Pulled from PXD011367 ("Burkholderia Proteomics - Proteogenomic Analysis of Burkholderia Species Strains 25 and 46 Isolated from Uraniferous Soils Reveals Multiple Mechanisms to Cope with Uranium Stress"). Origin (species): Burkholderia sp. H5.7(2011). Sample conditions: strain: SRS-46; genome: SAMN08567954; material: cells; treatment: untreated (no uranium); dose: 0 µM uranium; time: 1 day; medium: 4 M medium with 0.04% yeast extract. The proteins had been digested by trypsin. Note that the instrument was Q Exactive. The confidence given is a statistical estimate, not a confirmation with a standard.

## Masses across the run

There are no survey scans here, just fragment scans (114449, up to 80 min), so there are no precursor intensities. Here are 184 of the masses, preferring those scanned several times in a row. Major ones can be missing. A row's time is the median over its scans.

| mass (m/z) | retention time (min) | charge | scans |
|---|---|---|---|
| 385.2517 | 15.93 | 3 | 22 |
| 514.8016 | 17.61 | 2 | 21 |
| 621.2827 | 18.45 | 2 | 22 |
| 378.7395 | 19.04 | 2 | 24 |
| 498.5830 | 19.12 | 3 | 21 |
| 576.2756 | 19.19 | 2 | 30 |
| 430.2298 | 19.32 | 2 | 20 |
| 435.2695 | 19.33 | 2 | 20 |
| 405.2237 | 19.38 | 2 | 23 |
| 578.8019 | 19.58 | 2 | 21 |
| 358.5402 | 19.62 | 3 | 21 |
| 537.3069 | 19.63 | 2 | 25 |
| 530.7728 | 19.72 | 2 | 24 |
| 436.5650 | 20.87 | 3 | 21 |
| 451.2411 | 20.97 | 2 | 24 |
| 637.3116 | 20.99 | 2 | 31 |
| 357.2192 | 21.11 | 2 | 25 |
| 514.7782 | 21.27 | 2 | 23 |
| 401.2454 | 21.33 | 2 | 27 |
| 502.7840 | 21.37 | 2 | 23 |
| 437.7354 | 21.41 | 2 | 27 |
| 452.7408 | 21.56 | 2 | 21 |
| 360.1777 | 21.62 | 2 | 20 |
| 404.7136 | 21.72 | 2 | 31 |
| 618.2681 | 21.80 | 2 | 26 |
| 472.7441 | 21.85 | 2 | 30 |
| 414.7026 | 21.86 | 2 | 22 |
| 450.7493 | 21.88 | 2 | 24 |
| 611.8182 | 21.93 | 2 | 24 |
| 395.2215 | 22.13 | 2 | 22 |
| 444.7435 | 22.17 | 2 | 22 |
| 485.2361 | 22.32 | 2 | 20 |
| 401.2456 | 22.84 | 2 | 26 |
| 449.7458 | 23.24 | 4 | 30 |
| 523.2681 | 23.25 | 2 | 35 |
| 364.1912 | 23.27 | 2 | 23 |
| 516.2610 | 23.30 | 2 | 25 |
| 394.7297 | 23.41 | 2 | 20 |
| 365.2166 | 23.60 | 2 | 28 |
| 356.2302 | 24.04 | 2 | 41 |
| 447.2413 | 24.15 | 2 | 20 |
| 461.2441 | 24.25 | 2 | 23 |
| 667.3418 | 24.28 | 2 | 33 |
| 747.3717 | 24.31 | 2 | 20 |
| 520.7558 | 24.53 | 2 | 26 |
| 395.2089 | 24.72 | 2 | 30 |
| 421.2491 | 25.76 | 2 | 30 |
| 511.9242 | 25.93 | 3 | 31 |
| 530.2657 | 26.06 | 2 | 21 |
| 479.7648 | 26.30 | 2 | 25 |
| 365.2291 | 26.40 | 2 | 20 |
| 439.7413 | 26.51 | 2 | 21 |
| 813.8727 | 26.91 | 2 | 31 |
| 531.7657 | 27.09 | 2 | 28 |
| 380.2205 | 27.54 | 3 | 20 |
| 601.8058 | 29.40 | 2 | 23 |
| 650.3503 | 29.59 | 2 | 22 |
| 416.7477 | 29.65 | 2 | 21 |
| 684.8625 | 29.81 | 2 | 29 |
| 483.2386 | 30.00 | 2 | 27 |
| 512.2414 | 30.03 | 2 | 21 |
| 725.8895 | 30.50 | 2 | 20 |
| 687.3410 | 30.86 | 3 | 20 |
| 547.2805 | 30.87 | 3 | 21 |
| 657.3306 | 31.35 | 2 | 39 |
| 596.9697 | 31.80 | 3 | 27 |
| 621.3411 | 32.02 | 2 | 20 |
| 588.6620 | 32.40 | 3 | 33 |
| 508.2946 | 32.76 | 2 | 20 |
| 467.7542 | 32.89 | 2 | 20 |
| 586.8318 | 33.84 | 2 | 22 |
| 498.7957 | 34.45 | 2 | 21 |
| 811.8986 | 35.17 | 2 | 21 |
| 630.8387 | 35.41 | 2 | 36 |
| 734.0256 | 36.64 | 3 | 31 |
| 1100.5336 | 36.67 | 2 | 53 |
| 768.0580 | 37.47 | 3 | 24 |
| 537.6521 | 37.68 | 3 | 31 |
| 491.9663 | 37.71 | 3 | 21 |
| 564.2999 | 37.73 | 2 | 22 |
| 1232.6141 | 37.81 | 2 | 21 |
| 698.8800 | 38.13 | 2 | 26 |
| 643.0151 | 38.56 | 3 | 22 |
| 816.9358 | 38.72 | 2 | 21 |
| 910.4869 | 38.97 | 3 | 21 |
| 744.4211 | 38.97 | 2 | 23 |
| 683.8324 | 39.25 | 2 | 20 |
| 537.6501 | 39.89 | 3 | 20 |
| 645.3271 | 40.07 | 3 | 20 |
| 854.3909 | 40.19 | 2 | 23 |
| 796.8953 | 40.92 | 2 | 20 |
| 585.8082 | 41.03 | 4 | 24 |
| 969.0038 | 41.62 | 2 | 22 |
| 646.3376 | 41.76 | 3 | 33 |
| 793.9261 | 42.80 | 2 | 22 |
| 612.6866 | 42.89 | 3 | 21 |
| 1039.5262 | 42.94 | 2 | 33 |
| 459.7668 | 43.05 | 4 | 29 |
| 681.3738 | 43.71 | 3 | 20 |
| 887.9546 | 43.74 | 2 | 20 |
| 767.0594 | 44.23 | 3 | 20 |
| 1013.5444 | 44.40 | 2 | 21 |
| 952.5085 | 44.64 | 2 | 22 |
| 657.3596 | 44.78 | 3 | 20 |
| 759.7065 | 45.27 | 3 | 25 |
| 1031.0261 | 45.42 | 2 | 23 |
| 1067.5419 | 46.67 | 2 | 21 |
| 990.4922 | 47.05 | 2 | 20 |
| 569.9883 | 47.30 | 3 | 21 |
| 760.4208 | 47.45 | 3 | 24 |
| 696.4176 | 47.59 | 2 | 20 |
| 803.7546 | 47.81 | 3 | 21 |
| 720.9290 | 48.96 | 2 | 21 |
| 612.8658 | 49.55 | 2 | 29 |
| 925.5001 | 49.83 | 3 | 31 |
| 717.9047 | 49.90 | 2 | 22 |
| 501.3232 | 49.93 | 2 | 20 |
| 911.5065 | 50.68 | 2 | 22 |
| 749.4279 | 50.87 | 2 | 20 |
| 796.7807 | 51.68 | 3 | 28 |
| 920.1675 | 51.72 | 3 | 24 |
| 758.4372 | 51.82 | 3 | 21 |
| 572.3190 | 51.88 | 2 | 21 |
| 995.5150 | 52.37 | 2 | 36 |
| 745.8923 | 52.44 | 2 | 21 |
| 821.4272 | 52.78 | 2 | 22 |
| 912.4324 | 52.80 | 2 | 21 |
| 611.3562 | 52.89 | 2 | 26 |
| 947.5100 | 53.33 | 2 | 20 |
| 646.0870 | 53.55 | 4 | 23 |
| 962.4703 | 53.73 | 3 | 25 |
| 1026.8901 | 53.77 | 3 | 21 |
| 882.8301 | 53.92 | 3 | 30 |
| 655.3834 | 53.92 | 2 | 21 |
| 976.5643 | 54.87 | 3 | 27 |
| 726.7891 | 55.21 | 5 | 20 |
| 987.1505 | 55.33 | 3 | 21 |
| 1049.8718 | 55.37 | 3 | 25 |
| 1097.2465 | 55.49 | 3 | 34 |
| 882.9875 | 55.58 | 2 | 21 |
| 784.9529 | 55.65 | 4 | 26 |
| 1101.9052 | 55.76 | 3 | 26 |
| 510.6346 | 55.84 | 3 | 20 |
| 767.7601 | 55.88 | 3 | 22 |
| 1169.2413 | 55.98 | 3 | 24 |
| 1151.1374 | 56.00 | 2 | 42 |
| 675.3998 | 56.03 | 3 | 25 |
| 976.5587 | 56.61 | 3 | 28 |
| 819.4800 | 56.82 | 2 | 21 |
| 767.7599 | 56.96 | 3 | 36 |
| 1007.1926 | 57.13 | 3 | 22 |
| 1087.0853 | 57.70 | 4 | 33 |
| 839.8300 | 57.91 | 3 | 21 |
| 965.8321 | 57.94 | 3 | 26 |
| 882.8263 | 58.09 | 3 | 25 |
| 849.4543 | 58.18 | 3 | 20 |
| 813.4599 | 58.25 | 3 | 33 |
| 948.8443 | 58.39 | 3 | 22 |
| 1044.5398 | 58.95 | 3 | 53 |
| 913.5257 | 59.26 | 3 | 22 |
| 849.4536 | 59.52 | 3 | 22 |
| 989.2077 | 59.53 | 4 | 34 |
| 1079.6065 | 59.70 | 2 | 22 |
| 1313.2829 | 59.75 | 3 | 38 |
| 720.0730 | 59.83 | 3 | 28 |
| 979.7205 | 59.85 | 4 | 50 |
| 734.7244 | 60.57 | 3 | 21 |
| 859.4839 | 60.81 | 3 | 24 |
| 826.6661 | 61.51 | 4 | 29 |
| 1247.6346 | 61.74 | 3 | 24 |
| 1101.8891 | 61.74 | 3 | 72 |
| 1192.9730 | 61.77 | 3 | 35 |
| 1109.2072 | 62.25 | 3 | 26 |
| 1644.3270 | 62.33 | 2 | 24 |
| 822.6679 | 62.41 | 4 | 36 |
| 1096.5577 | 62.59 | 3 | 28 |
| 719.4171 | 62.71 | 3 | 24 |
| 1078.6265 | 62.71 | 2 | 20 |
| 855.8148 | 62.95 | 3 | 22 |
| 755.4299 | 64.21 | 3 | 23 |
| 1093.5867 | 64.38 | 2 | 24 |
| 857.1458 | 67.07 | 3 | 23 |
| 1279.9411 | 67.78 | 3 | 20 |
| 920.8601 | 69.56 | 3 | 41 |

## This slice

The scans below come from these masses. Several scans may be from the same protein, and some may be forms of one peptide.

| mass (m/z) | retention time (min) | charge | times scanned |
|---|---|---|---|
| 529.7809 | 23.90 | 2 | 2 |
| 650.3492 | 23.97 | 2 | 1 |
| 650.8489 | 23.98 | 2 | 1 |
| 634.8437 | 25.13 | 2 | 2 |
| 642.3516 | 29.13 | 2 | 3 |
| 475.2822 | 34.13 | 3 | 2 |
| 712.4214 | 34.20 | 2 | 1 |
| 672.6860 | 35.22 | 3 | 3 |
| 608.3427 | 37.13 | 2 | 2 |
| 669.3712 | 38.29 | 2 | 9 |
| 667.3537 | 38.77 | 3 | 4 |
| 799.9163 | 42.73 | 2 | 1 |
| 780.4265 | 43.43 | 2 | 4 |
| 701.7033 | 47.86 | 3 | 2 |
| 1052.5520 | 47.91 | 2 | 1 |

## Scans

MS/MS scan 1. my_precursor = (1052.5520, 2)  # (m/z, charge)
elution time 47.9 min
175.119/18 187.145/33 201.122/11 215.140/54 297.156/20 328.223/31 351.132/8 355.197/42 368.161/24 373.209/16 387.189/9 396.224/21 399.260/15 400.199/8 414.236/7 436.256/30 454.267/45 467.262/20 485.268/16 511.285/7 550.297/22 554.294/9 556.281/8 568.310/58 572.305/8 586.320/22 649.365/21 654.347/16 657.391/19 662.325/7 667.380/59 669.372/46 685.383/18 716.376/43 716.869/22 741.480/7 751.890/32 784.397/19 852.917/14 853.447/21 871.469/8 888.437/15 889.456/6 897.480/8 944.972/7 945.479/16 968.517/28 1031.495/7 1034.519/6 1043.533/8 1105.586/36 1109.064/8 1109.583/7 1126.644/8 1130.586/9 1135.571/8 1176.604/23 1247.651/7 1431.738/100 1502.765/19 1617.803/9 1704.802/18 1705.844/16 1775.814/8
Labelled peaks:
y1	175.119
a2	187.145
b2	215.140
b3	328.223
internal LASD	387.189
b4	399.260
y4	556.281
b7-H2O	654.347
y5	669.372
y13²⁺	716.376
y14²⁺	751.890
y16²⁺	852.917
y17²⁺	888.437
y7	897.480
y18²⁺	944.972
y18²⁺ 13C	945.479
y8	968.517
precursor-NH3²⁺	1043.533
y9	1105.586
b12	1135.571
y10	1176.604
y11	1247.651
y13	1431.738
y14	1502.765
y15	1617.803
Candidate peptides:
1. TLLASDAPSAAHAVELFAYR via the M+1 peak, 99%

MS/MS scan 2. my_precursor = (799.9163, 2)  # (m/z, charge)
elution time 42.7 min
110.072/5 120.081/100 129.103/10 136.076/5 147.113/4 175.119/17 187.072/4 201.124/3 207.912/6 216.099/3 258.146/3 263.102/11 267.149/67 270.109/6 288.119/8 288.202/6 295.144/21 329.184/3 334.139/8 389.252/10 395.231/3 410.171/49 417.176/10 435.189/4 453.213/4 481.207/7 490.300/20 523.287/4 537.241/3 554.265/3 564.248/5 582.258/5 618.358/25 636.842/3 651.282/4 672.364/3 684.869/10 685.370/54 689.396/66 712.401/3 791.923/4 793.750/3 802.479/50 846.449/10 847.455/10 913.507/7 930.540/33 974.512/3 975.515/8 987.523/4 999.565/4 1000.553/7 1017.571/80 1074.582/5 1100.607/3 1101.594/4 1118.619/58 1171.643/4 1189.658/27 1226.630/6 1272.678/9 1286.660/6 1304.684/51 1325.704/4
Labelled peaks:
imm. F	120.081
y1	175.119
internal DA	187.072
internal SQ	216.099
internal FD	263.102
a2	267.149
internal DAT-H2O	270.109
internal DAT	288.119
y2	288.202
b2	295.144
internal SQL	329.184
internal FDA	334.139
y3	389.252
b3	410.171
internal FDAT	435.189
a4	453.213
b4	481.207
y4	490.300
a5	554.265
b5-H2O	564.248
b5	582.258
y5	618.358
b6-H2O	651.282
y6-NH3	672.364
y6	689.396
y7	802.479
y8-NH3	913.507
y8	930.540
y9-H2O	999.565
y9-NH3	1000.553
y9	1017.571
y10-H2O	1100.607
y10-NH3	1101.594
y10	1118.619
y11-H2O	1171.643
y11	1189.658
y12	1304.684
Candidate peptides:
1. FFDATSQLAQTTLR, 99%

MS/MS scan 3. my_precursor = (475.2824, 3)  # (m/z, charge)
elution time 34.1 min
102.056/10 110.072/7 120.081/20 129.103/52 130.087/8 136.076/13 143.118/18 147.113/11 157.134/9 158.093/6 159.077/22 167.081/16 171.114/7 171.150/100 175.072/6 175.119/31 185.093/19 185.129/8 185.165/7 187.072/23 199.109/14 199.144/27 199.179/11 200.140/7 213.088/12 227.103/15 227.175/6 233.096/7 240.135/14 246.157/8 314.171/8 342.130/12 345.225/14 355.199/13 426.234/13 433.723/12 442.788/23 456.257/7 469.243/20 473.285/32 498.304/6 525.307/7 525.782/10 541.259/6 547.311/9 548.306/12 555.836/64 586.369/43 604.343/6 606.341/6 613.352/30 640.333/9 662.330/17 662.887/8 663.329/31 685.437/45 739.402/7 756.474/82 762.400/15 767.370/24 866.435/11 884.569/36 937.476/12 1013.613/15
Labelled peaks:
imm. E	102.056
internal AV-CO	143.118
y1-NH3	158.093
internal AV	171.114
a2	171.150
y1	175.119
internal DP-CO	185.093
internal PE-CO	199.109
b2	199.144
internal KA	200.140
internal DP	213.088
internal PE	227.103
y2	246.157
b3	314.171
internal DPE	342.130
y3	345.225
internal PEK	355.199
internal PEKA	426.234
y8²⁺	442.788
y4-NH3	456.257
y4	473.285
y9-H2O²⁺	498.304
internal PEKAV	525.307
y10²⁺	555.836
y5	586.369
y11-H2O²⁺	604.343
y11²⁺	613.352
y12²⁺	662.887
y6	685.437
b7	739.402
y7	756.474
y8	884.569
y9	1013.613
Candidate peptides:
1. VVDPEKAVIQVAR, 99%

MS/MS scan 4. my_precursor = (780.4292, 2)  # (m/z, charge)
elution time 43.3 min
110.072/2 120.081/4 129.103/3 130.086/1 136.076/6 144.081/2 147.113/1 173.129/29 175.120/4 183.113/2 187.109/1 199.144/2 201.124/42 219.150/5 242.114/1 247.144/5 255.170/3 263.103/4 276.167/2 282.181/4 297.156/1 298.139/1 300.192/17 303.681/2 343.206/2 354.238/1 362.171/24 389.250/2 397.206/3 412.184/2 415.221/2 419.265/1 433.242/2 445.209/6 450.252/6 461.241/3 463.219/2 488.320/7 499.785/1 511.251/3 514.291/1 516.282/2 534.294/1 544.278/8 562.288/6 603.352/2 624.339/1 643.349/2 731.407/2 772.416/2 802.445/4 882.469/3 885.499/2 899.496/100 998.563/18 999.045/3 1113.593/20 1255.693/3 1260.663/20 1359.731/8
Labelled peaks:
imm. F	120.081
a2	173.129
y1	175.120
b2-H2O	183.113
internal VV	199.144
b2	201.124
internal VF-CO	219.150
internal VF	247.144
internal FD	263.103
y2	276.167
b3-H2O	282.181
internal PAQ	297.156
b3	300.192
internal VFD	362.171
y3	389.250
internal PAQD	412.184
y8²⁺	450.252
internal VVFD	461.241
y4	488.320
y9²⁺	499.785
internal PAQDV	511.251
a5	534.294
b5-H2O	544.278
b5	562.288
y5	603.352
internal PAQDVI	624.339
b6-H2O	643.349
y6	731.407
y7	802.445
y8-NH3	882.469
y8	899.496
y9	998.563
y10	1113.593
y11	1260.663
y12	1359.731
Candidate peptides:
1. TVVFDVPAQDVITR, 99%

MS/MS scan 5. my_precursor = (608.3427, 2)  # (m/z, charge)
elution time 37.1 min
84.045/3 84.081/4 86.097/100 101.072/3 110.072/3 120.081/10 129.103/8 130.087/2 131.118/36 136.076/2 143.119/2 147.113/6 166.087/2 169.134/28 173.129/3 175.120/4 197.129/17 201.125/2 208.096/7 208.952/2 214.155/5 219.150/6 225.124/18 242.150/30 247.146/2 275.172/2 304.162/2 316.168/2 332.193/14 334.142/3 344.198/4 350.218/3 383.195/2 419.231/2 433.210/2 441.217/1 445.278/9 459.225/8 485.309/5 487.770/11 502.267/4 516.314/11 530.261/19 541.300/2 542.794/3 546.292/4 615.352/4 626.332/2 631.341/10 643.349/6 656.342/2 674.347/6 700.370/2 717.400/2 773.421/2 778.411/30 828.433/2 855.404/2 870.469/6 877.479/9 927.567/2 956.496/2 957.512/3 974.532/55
Labelled peaks:
imm. Q-NH3	84.045
imm. K-NH3	84.081
imm. L/I	86.097
imm. Q	101.072
imm. F	120.081
y1-H2O	129.103
y1-NH3	130.087
y1	147.113
internal AIG	242.150
y2	275.172
y3	332.193
internal FDA	334.142
y4	445.278
y5	516.314
y6	631.341
b6	700.370
y7	778.411
Candidate peptides:
1. VQPLFDAIGQK, 98%

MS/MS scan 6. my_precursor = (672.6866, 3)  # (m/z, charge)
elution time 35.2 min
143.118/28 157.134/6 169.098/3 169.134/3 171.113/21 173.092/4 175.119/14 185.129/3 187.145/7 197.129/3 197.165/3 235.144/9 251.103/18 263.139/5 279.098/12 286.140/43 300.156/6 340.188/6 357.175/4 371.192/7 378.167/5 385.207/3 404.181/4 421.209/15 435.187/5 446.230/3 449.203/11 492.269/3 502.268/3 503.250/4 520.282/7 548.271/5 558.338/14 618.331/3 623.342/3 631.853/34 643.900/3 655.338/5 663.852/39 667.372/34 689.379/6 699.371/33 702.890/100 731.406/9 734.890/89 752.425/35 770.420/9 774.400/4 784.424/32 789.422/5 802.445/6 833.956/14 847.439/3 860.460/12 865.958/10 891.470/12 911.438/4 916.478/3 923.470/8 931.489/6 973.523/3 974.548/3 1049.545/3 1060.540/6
Labelled peaks:
a2	143.118
internal AP	169.098
internal PV-CO	169.134
b2	171.113
y1	175.119
internal PV	197.129
internal YV-CO	235.144
internal DY-CO	251.103
internal YV	263.139
internal DY	279.098
b3	286.140
internal DVAA	357.175
internal DYV	378.167
a4	421.209
b4	449.203
y10²⁺	492.269
b5	548.271
y6	558.338
y13-CH4SO²⁺	631.853
y13-NH3²⁺	655.338
y13²⁺	663.852
y14-CH4SO²⁺	667.372
y14²⁺	699.371
y15-CH4SO²⁺	702.890
y15²⁺	734.890
y16-CH4SO²⁺	752.425
y8	770.420
y16²⁺	784.424
y17-CH4SO²⁺	833.956
y17²⁺	865.958
y18-CH4SO²⁺	891.470
y18²⁺	923.470
Candidate peptides:
1. GIDYVAAPVM[+15.9949]GRPDVAAAAR, 50%
2. GLDYVAAPVM[+15.9949]GRPDVAAAAR, 50%

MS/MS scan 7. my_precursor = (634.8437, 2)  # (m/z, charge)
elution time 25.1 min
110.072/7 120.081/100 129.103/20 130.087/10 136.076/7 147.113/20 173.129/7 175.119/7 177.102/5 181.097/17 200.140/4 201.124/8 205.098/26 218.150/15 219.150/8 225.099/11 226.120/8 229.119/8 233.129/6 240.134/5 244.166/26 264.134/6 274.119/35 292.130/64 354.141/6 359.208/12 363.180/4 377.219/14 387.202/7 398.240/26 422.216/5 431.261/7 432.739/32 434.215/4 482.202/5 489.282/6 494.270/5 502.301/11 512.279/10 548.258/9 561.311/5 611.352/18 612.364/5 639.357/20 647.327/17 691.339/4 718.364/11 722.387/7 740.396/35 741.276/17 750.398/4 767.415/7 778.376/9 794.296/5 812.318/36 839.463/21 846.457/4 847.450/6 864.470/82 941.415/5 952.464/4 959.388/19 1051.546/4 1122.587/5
Labelled peaks:
imm. H	110.072
imm. F	120.081
y1-H2O	129.103
y1-NH3	130.087
y1	147.113
a2	177.102
y2-H2O	200.140
y2-NH3	201.124
b2	205.098
y2	218.150
internal PQ	226.120
a3	264.134
b3-H2O	274.119
b3	292.130
internal PQH	363.180
b4-H2O	387.202
internal HANV	422.216
y4	431.261
y8²⁺	432.739
internal PQHA	434.215
y9²⁺	489.282
y5	502.301
internal PQHAN	548.258
y11²⁺	561.311
y6	639.357
internal PQHANV	647.327
y7-NH3	750.398
y7	767.415
y8-NH3	847.450
y8	864.470
b9	952.464
Candidate peptides:
1. FGSLPQHANVAK, 99%

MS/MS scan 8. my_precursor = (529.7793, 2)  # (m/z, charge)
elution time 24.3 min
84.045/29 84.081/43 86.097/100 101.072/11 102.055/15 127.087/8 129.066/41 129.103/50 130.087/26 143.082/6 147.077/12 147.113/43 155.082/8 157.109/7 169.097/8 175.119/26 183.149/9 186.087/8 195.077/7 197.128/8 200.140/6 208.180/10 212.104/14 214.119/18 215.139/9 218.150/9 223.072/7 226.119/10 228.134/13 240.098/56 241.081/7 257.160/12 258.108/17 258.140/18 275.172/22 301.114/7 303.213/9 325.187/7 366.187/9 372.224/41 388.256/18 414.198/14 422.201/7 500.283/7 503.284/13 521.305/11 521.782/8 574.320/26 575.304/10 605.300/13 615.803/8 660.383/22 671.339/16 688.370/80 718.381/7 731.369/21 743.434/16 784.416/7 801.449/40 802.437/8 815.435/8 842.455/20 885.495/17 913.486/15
Labelled peaks:
imm. E-H2O	84.045
imm. K-NH3	84.081
imm. L/I	86.097
imm. Q	101.072
a1	102.055
y1-H2O	129.103
y1-NH3	130.087
y1	147.113
internal NA	186.087
internal LN-CO	200.140
internal LN	228.134
b2-H2O	240.098
b2-NH3	241.081
y2-H2O	257.160
b2	258.108
y2	275.172
internal NAD	301.114
y3	388.256
internal LNAD	414.198
y4	503.284
y5	574.320
y6-NH3	671.339
y6	688.370
y7-NH3	784.416
y7	801.449
Candidate peptides:
1. EQLNADIQK, 99%

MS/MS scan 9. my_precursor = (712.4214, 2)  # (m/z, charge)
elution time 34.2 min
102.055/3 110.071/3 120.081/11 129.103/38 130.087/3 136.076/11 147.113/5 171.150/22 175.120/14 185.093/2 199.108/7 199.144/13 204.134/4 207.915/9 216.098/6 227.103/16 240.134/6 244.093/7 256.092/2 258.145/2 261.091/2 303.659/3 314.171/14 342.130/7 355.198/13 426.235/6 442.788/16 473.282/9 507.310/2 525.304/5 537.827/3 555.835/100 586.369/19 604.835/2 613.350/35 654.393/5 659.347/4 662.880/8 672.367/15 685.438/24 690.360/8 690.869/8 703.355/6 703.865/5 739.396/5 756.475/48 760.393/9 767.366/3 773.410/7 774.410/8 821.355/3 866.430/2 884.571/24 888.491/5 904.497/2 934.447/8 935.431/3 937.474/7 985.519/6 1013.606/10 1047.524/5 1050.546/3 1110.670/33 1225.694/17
The same neutral mass as scan 3, in a different charge state and at about the same time. The peaks in common include that scan's y6, y7, y8, y8²⁺, y9, y10²⁺, y11²⁺ and y12²⁺.
Labelled peaks:
imm. E	102.055
a2	171.150
y1	175.120
internal PE-CO	199.108
b2	199.144
internal PE	227.103
internal EK-H2O	240.134
internal EK	258.145
b3	314.171
internal DPE	342.130
internal PEK	355.198
internal PEKA	426.235
y8²⁺	442.788
y4	473.282
y9²⁺	507.310
internal PEKAV	525.304
y10²⁺	555.835
y5	586.369
y11-NH3²⁺	604.835
y11²⁺	613.350
y12²⁺	662.880
y6	685.438
b7	739.396
y7	756.475
y8	884.571
y9	1013.606
y10	1110.670
y11	1225.694
Candidate peptides:
1. VVDPEKAVIQVAR, 99%
Likely interfering peptide: RLAEIAYSVNEKTENIGAR [z=3] - b6 654.393, y6 659.347, y7 760.393, y8 888.491

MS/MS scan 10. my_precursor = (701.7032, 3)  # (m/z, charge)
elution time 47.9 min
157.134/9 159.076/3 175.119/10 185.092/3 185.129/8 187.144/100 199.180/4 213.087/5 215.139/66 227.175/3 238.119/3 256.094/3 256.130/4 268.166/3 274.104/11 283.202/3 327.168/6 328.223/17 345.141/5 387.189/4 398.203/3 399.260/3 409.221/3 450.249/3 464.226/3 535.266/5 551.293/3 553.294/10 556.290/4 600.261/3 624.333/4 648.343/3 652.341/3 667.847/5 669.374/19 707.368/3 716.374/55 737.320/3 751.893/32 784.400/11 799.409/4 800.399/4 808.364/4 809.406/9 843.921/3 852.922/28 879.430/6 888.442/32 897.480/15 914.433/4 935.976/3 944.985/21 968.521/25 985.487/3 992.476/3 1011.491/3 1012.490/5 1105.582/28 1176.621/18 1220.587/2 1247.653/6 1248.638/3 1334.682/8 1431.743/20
Labelled peaks:
internal LA-CO	157.134
internal AS	159.076
y1	175.119
internal PS	185.092
internal LA	185.129
a2	187.144
internal LL-CO	199.180
b2	215.139
internal LL	227.175
internal APS-H2O	238.119
internal ASD-H2O	256.094
internal APS	256.130
internal ASD	274.104
internal APSA	327.168
b3	328.223
internal ASDA	345.141
internal LASD	387.189
b4	399.260
y3	409.221
internal PSAAH	464.226
internal PSAAHA	535.266
y9²⁺	553.294
y4	556.290
y11²⁺	624.333
y5-NH3	652.341
y12²⁺	667.847
y5	669.374
y13-H2O²⁺	707.368
y13²⁺	716.374
y14²⁺	751.893
y15-H2O²⁺	800.399
y15²⁺	809.406
y16-H2O²⁺	843.921
y16²⁺	852.922
y17-H2O²⁺	879.430
y17²⁺	888.442
y7	897.480
y18-H2O²⁺	935.976
y18²⁺	944.985
y8	968.521
y9	1105.582
y10	1176.621
y11	1247.653
y12	1334.682
y13	1431.743
Candidate peptides:
1. TLLASDAPSAAHAVELFAYR, 99%

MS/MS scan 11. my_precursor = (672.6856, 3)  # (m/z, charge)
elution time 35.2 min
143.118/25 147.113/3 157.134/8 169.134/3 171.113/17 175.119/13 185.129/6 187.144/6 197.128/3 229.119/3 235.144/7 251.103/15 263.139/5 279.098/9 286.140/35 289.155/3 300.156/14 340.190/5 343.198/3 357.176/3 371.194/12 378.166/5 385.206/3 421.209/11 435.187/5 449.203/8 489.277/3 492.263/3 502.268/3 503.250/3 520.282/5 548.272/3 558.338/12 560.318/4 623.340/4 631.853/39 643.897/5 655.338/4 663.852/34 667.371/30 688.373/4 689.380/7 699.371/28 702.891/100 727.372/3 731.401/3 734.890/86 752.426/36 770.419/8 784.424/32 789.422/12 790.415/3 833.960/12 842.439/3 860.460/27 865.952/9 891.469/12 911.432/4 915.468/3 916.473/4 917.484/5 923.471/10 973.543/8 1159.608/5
Labelled peaks:
a2	143.118
internal PV-CO	169.134
b2	171.113
y1	175.119
internal PV	197.128
internal ID	229.119
internal YV-CO	235.144
internal DY-CO	251.103
internal YV	263.139
internal DY	279.098
b3	286.140
internal DVAA	357.176
internal DYV	378.166
a4	421.209
b4	449.203
b5	548.272
y6	558.338
y13-CH4SO²⁺	631.853
y13-NH3²⁺	655.338
y13²⁺	663.852
y14-CH4SO²⁺	667.371
y14²⁺	699.371
y15-CH4SO²⁺	702.891
y15²⁺	734.890
y16-CH4SO²⁺	752.426
y8	770.419
y16²⁺	784.424
y17-CH4SO²⁺	833.960
y17²⁺	865.952
y18-CH4SO²⁺	891.469
y18²⁺	923.471
Candidate peptides:
1. GIDYVAAPVM[+15.9949]GRPDVAAAAR, 50%
2. GLDYVAAPVM[+15.9949]GRPDVAAAAR, 50%

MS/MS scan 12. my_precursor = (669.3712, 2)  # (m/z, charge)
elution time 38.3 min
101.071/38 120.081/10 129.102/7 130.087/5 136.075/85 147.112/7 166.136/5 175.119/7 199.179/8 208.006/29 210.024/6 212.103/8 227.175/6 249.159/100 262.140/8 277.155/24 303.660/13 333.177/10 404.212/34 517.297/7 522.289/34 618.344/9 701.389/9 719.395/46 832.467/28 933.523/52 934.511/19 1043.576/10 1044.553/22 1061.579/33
Labelled peaks:
imm. Q	101.071
y1-H2O	129.102
y1-NH3	130.087
imm. Y	136.075
y1	147.112
a2	249.159
y2	262.140
b2	277.155
y3	333.177
y4	404.212
y5	517.297
y10-H2O²⁺	522.289
y6	618.344
y7-H2O	701.389
y7	719.395
y8	832.467
y9	933.523
b8	934.511
y10-H2O	1043.576
y10-NH3	1044.553
y10	1061.579
Candidate peptides:
1. YLQTLTTIAADK, 99%

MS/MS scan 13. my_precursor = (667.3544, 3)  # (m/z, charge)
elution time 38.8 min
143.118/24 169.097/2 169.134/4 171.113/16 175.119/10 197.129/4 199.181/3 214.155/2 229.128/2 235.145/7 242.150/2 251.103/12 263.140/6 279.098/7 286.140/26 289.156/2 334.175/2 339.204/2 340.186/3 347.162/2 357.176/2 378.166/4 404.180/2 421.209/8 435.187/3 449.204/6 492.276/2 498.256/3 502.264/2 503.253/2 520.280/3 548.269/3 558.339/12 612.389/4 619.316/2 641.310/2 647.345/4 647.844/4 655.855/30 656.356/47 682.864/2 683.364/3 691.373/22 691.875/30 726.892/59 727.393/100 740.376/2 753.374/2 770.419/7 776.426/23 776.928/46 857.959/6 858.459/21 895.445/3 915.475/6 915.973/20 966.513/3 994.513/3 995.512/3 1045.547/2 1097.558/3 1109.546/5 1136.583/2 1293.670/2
Labelled peaks:
a2	143.118
internal AP	169.097
internal PV-CO	169.134
b2	171.113
y1	175.119
internal PV	197.129
y2-NH3	229.128
internal YV-CO	235.145
internal VAA	242.150
internal DY-CO	251.103
internal YV	263.140
internal DY	279.098
b3	286.140
internal YVA	334.175
internal VAAP	339.204
internal DVAA	357.176
internal DYV	378.166
a4	421.209
b4	449.204
y10²⁺	492.276
a5	520.280
b5	548.269
y6	558.339
b6	619.316
y13-NH3²⁺	647.345
y13-NH3²⁺ 13C	647.844
y13²⁺	655.855
y13²⁺ 13C	656.356
y14-NH3²⁺	682.864
y14-NH3²⁺ 13C	683.364
y14²⁺	691.373
y14²⁺ 13C	691.875
y15²⁺	726.892
y15²⁺ 13C	727.393
y8	770.419
y16²⁺	776.426
y17²⁺	857.959
y18²⁺	915.475
y10-NH3	966.513
y11-NH3	1097.558
y13-NH3	1293.670
Candidate peptides:
1. GIDYVAAPVMGRPDVAAAAR, 50%
2. GLDYVAAPVMGRPDVAAAAR, 50%

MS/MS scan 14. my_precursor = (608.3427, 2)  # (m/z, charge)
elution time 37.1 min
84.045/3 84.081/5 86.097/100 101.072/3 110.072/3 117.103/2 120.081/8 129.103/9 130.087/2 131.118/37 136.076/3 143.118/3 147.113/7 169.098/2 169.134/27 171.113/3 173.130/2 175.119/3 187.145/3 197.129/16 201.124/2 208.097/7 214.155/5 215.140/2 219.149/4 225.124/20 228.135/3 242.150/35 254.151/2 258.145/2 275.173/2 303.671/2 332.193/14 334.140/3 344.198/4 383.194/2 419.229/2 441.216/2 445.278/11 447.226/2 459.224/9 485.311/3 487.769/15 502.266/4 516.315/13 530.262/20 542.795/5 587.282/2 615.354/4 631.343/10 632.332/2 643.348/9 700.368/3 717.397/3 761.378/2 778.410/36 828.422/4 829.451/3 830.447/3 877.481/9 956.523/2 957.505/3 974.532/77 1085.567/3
The same precursor as scan 5 and at about the same time. Shared peaks include scan 5's b6, y1, y2, y3, y4, y5, y6 and y7.
Labelled peaks:
imm. Q-NH3	84.045
imm. K-NH3	84.081
imm. L/I	86.097
imm. Q	101.072
imm. F	120.081
y1-H2O	129.103
y1-NH3	130.087
y1	147.113
b2	228.135
internal AIG	242.150
y2-NH3	258.145
y2	275.173
y3	332.193
internal FDA	334.140
y4	445.278
internal LFDA	447.226
y5	516.315
y6	631.343
b6	700.368
y7-NH3	761.378
y7	778.410
Candidate peptides:
1. VQPLFDAIGQK, 99%

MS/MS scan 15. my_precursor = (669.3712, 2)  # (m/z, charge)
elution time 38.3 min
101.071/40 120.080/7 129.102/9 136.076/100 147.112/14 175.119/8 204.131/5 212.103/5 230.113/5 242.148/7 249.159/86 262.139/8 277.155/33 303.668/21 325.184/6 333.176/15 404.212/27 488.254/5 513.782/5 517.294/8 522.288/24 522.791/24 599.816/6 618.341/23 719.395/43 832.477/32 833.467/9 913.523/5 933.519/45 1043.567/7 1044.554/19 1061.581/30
Same precursor as scan 12 and at about the same time. Shared peaks include scan 12's y3, y4, y5, y6, y7, y8, y9 and y10.
Labelled peaks:
imm. Q	101.071
y1-H2O	129.102
imm. Y	136.076
y1	147.112
internal QT-H2O	212.103
internal QT	230.113
internal LQ	242.148
a2	249.159
y2	262.139
b2	277.155
y3	333.176
y4	404.212
b4-H2O	488.254
y5	517.294
y10-H2O²⁺	522.288
y10-H2O²⁺ 13C	522.791
y6	618.341
y7	719.395
y8	832.477
y9	933.519
y10-H2O	1043.567
y10-NH3	1044.554
y10	1061.581
Candidate peptides:
1. YLQTLTTIAADK, 99%

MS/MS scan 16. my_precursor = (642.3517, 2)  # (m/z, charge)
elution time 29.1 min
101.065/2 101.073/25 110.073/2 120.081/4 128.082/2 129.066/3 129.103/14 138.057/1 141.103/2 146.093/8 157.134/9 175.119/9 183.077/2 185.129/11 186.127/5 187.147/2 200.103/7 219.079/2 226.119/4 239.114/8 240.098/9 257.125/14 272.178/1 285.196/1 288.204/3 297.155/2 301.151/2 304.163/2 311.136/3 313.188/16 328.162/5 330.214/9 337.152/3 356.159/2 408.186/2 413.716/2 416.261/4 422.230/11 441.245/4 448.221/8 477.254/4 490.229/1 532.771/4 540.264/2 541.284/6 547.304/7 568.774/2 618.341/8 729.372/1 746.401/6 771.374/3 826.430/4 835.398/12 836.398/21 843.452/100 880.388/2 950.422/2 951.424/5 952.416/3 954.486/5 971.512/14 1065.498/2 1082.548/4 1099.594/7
Labelled peaks:
a2	157.134
y1	175.119
b2	185.129
internal AQ	200.103
internal QP	226.119
internal QQ	257.125
a3	285.196
y2	288.204
internal PQA	297.155
b3	313.188
internal AQQ	328.162
y7-NH3²⁺	413.716
y3	416.261
y7²⁺	422.230
b4	441.245
y4	547.304
y5	618.341
y6-NH3	729.372
y6	746.401
y7-NH3	826.430
y7	843.452
y8-NH3	954.486
y8	971.512
y9-NH3	1082.548
Candidate peptides:
1. LAQQPQAMQLR, 99%
Likely interfering peptide: FGKDPFTGEER [z=2] - y2 304.163, b4 448.221, y4 490.229, y7 835.398, y8 950.422

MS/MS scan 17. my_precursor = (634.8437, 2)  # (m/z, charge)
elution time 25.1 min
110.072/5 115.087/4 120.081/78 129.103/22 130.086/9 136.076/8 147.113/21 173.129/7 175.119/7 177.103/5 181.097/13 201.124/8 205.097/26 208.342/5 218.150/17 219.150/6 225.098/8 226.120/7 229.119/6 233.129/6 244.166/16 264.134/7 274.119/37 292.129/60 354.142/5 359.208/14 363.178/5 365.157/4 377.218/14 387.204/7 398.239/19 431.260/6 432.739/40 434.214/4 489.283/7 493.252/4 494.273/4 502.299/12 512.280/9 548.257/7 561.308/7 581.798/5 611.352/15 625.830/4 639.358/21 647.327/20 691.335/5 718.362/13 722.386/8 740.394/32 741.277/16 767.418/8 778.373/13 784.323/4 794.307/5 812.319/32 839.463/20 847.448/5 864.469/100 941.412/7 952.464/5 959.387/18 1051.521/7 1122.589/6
The same precursor as scan 7 and at about the same time. Recurring here: scan 7's y4, y5, y6, y7, y8, y8²⁺, y9²⁺ and y11²⁺.
Labelled peaks:
imm. H	110.072
imm. F	120.081
y1-H2O	129.103
y1-NH3	130.086
y1	147.113
a2	177.103
y2-NH3	201.124
b2	205.097
y2	218.150
internal PQ	226.120
a3	264.134
b3-H2O	274.119
b3	292.129
internal PQH	363.178
b4-H2O	387.204
y4	431.260
y8²⁺	432.739
internal PQHA	434.214
y9²⁺	489.283
y5	502.299
internal PQHAN	548.257
y11²⁺	561.308
y6	639.358
internal PQHANV	647.327
y7	767.418
y8-NH3	847.448
y8	864.469
b9	952.464
Candidate peptides:
1. FGSLPQHANVAK, 99%

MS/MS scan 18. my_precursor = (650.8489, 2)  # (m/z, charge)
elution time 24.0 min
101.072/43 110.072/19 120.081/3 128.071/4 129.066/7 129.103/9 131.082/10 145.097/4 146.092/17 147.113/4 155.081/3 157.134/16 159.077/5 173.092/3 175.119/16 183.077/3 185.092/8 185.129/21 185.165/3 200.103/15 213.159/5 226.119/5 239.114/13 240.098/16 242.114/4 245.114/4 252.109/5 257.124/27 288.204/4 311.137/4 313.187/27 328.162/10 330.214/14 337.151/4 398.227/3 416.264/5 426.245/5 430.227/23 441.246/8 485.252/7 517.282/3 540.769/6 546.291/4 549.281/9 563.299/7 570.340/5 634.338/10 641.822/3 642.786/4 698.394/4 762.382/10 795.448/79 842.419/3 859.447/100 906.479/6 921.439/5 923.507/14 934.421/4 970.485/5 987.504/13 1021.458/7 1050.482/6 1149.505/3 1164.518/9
Labelled peaks:
imm. Q	101.072
a2	157.134
y1	175.119
b2	185.129
y2	288.204
b3	313.187
internal AQQ	328.162
y7-CH4SO²⁺	398.227
y3	416.264
y7²⁺	430.227
b4	441.246
y4	563.299
y5-CH4SO	570.340
y5	634.338
y6-CH4SO	698.394
y7-CH4SO	795.448
y7-NH3	842.419
y7	859.447
y8-CH4SO	923.507
y8-NH3	970.485
y8	987.504
Candidate peptides:
1. LAQQPQAM[+15.9949]QLR via the M+1 peak, 90%

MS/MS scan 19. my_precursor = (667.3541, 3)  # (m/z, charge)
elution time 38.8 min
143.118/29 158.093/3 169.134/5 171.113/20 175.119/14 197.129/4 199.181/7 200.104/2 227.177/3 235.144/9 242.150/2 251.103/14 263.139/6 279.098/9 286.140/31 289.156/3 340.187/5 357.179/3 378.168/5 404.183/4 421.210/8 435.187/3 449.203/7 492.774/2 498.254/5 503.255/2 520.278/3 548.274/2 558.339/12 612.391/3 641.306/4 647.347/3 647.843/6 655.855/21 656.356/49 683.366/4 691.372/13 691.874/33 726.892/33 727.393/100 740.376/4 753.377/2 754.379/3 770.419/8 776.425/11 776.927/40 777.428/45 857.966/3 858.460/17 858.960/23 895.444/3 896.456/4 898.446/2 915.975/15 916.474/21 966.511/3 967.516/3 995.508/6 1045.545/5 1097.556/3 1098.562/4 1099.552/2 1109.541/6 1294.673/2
Labelled peaks:
a2	143.118
y1-NH3	158.093
b2	171.113
y1	175.119
internal VAA	242.150
b3	286.140
internal DVAA	357.179
internal DYV	378.168
a4	421.210
b4	449.203
a5	520.278
b5	548.274
y6	558.339
y13-NH3²⁺	647.347
y13²⁺	655.855
y14²⁺	691.372
y15²⁺	726.892
y8	770.419
y16²⁺	776.425
y17²⁺	857.966
y10-NH3	966.511
y10-NH3 13C	967.516
y11-NH3	1097.556
y11-NH3 13C	1098.562
Candidate peptides:
1. GIDYVAAPVMGRPDVAAAAR, 45%
2. GLDYVAAPVMGRPDVAAAAR, 45%

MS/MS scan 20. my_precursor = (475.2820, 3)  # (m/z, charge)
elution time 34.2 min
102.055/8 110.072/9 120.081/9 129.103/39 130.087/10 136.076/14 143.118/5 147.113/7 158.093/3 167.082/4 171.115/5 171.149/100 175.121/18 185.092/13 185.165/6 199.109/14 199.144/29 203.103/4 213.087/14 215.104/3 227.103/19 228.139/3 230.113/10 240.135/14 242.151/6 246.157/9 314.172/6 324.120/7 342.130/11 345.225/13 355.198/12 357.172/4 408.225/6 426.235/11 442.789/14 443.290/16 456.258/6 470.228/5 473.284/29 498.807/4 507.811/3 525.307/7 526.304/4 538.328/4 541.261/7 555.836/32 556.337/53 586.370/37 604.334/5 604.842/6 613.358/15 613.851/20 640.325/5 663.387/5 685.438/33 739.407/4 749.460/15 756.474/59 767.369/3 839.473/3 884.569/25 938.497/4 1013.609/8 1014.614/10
The same precursor as scan 3 and at about the same time. Shared peaks include scan 3's y4, y5, y6, y7, y8, y8²⁺, y9 and y10²⁺.
Labelled peaks:
imm. E	102.055
internal AV-CO	143.118
y1-NH3	158.093
internal AV	171.115
a2	171.149
y1	175.121
internal DP-CO	185.092
internal PE-CO	199.109
b2	199.144
internal DP	213.087
internal VD	215.104
internal PE	227.103
internal IQ	242.151
y2	246.157
b3	314.172
internal DPE-H2O	324.120
internal DPE	342.130
y3	345.225
internal PEK	355.198
internal PEKA	426.235
y8²⁺	442.789
y4-NH3	456.258
internal DPEK	470.228
y4	473.284
internal PEKAV	525.307
y10²⁺	555.836
y5	586.370
y11-NH3²⁺	604.842
y6	685.438
b7	739.407
y7	756.474
y8	884.569
y9	1013.609
y9 13C	1014.614
Candidate peptides:
1. VVDPEKAVIQVAR, 99%

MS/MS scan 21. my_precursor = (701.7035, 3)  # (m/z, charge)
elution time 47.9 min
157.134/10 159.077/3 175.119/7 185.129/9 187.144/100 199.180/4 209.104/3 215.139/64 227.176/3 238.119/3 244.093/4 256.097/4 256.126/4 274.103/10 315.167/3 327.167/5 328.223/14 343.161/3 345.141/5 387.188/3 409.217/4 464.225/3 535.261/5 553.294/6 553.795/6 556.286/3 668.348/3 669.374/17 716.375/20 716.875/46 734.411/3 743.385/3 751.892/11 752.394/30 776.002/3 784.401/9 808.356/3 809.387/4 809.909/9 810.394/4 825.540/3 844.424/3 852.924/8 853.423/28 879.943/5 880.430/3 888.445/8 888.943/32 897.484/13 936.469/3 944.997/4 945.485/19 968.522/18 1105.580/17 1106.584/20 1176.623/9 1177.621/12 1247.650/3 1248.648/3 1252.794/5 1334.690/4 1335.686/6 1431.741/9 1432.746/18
Same precursor as scan 10 and at about the same time. The peaks in common include scan 10's y10, y11, y12, y13, y13²⁺, y14²⁺, y16²⁺ and y17²⁺.
Labelled peaks:
internal LA-CO	157.134
internal AS	159.077
y1	175.119
internal LA	185.129
a2	187.144
internal LL-CO	199.180
internal AH	209.104
b2	215.139
internal LL	227.176
internal ASD	274.103
internal APSA	327.167
b3	328.223
internal ASDA	345.141
internal LASD	387.188
y3	409.217
internal PSAAH	464.225
internal PSAAHA	535.261
y9²⁺	553.294
y9²⁺ 13C	553.795
y4	556.286
y5	669.374
y13²⁺	716.375
y14-NH3²⁺	743.385
y14²⁺	751.892
y16²⁺	852.924
y17²⁺	888.445
y7	897.484
y18-NH3²⁺	936.469
y8	968.522
y9	1105.580
y9 13C	1106.584
y10	1176.623
y10 13C	1177.621
y11	1247.650
y11 13C	1248.648
y12	1334.690
y13	1431.741
Candidate peptides:
1. TLLASDAPSAAHAVELFAYR, 99%

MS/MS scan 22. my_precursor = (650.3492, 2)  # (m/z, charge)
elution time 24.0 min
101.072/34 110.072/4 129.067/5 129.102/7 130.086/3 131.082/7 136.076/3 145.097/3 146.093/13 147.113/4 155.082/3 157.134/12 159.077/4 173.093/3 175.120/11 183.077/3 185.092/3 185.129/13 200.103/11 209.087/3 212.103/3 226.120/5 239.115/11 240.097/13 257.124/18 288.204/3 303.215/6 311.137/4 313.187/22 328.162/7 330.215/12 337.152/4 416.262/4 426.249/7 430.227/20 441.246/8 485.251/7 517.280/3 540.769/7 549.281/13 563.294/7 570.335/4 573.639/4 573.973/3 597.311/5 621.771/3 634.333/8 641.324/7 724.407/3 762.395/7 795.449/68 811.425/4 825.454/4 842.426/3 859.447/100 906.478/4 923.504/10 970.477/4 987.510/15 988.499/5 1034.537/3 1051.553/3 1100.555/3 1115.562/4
Relative to scan 16, the neutral mass is about 15.99 Da heavier. Shared peaks include scan 16's b2, b3, b4, y1, y2 and y3. Shifted by that mass, divided by the ion's charge: that scan's y4 to 563.294, y5 to 634.333, y6 to 762.395, y7 to 859.447, y7²⁺ to 430.227.
Labelled peaks:
imm. Q	101.072
a2	157.134
y1	175.120
b2	185.129
y2	288.204
b3	313.187
internal AQQ	328.162
y3	416.262
y7²⁺	430.227
b4	441.246
y4	563.294
y5-CH4SO	570.335
y5	634.333
y6	762.395
y7-CH4SO	795.449
y7-NH3	842.426
y7	859.447
y8-CH4SO	923.504
y8-NH3	970.477
y8	987.510
y9	1115.562
Candidate peptides:
1. LAQQPQAM[+15.9949]QLR, 99%

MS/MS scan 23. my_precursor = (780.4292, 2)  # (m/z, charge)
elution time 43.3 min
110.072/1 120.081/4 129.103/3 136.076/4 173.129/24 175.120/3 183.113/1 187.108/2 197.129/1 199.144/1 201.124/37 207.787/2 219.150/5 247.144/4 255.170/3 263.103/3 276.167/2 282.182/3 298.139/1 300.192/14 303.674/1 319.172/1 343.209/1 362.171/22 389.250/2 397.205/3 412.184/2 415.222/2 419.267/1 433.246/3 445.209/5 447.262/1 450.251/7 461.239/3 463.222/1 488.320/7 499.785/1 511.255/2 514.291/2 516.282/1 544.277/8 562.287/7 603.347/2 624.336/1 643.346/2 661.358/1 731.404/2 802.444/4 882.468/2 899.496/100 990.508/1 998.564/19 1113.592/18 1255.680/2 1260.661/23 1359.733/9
The same precursor as scan 4 and at about the same time. Shared peaks include scan 4's y7, y8, y8²⁺, y9, y9²⁺, y10, y11 and y12.
Labelled peaks:
imm. F	120.081
a2	173.129
y1	175.120
b2-H2O	183.113
internal VP	197.129
internal VV	199.144
b2	201.124
internal VF-CO	219.150
internal VF	247.144
internal FD	263.103
y2	276.167
b3-H2O	282.182
b3	300.192
internal VFD	362.171
y3	389.250
internal PAQD	412.184
a4	419.267
b4	447.262
y8²⁺	450.251
internal VVFD	461.239
y4	488.320
y9²⁺	499.785
internal PAQDV	511.255
b5-H2O	544.277
b5	562.287
y5	603.347
internal PAQDVI	624.336
b6-H2O	643.346
b6	661.358
y6	731.404
y7	802.444
y8-NH3	882.468
y8	899.496
y9	998.564
y10	1113.592
y11	1260.661
y12	1359.733
Candidate peptides:
1. TVVFDVPAQDVITR, 99%

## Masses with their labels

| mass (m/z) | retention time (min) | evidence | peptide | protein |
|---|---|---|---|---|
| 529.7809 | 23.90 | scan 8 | EQLNADIQK | Band 7 domain-containing protein (A0A118D1F9) |
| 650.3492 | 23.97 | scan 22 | LAQQPQAM[+15.9949]QLR | Band 7 domain-containing protein (A0A118D1F9) |
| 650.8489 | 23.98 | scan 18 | LAQQPQAM[+15.9949]QLR via the M+1 peak | Band 7 domain-containing protein (A0A118D1F9) |
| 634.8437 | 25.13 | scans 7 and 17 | FGSLPQHANVAK | Oxidoreductase (A0A0J5WVF9) |
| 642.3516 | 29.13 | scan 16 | LAQQPQAMQLR | Band 7 domain-containing protein (A0A118D1F9) |
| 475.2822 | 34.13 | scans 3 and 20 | VVDPEKAVIQVAR | Band 7 domain-containing protein (A0A118D1F9) |
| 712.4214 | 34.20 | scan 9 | VVDPEKAVIQVAR | Band 7 domain-containing protein (A0A118D1F9) |
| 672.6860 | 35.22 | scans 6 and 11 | GIDYVAAPVM[+15.9949]GRPDVAAAAR (I or L uncertain) | Oxidoreductase (A0A0J5WVF9) |
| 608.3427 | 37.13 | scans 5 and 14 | VQPLFDAIGQK | Oxidoreductase (A0A0J5WVF9) |
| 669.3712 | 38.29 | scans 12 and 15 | YLQTLTTIAADK | Band 7 domain-containing protein (A0A118D1F9) |
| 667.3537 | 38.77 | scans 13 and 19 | GIDYVAAPVMGRPDVAAAAR (I or L uncertain) | Oxidoreductase (A0A0J5WVF9) |
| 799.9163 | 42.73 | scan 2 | FFDATSQLAQTTLR | Band 7 domain-containing protein (A0A118D1F9) |
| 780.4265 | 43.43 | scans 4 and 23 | TVVFDVPAQDVITR | Band 7 domain-containing protein (A0A118D1F9) |
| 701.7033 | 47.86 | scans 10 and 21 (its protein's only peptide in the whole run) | TLLASDAPSAAHAVELFAYR | ackA (rests on one peptide) |
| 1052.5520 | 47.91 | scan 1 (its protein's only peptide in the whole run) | TLLASDAPSAAHAVELFAYR via the M+1 peak | ackA (rests on one peptide) |

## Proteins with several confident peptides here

- Scans 2, 3, 4, 8, 9, 12, 15, 16, 18, 20, 22 and 23: 6 peptides of Band 7 domain-containing protein (BGV66_21205, A0A118D1F9, Burkholderia ubonensis). These scans cover residues 66-79, 94-120, 136-144 and 209-231 of its 257 residues.
- Scans 5, 6, 7, 11, 13, 14, 17 and 19: 3 peptides of Oxidoreductase (VL15_20630, A0A0J5WVF9, Burkholderia cepacia). These scans cover residues 109-128, 143-153 and 157-168 of its 289 residues.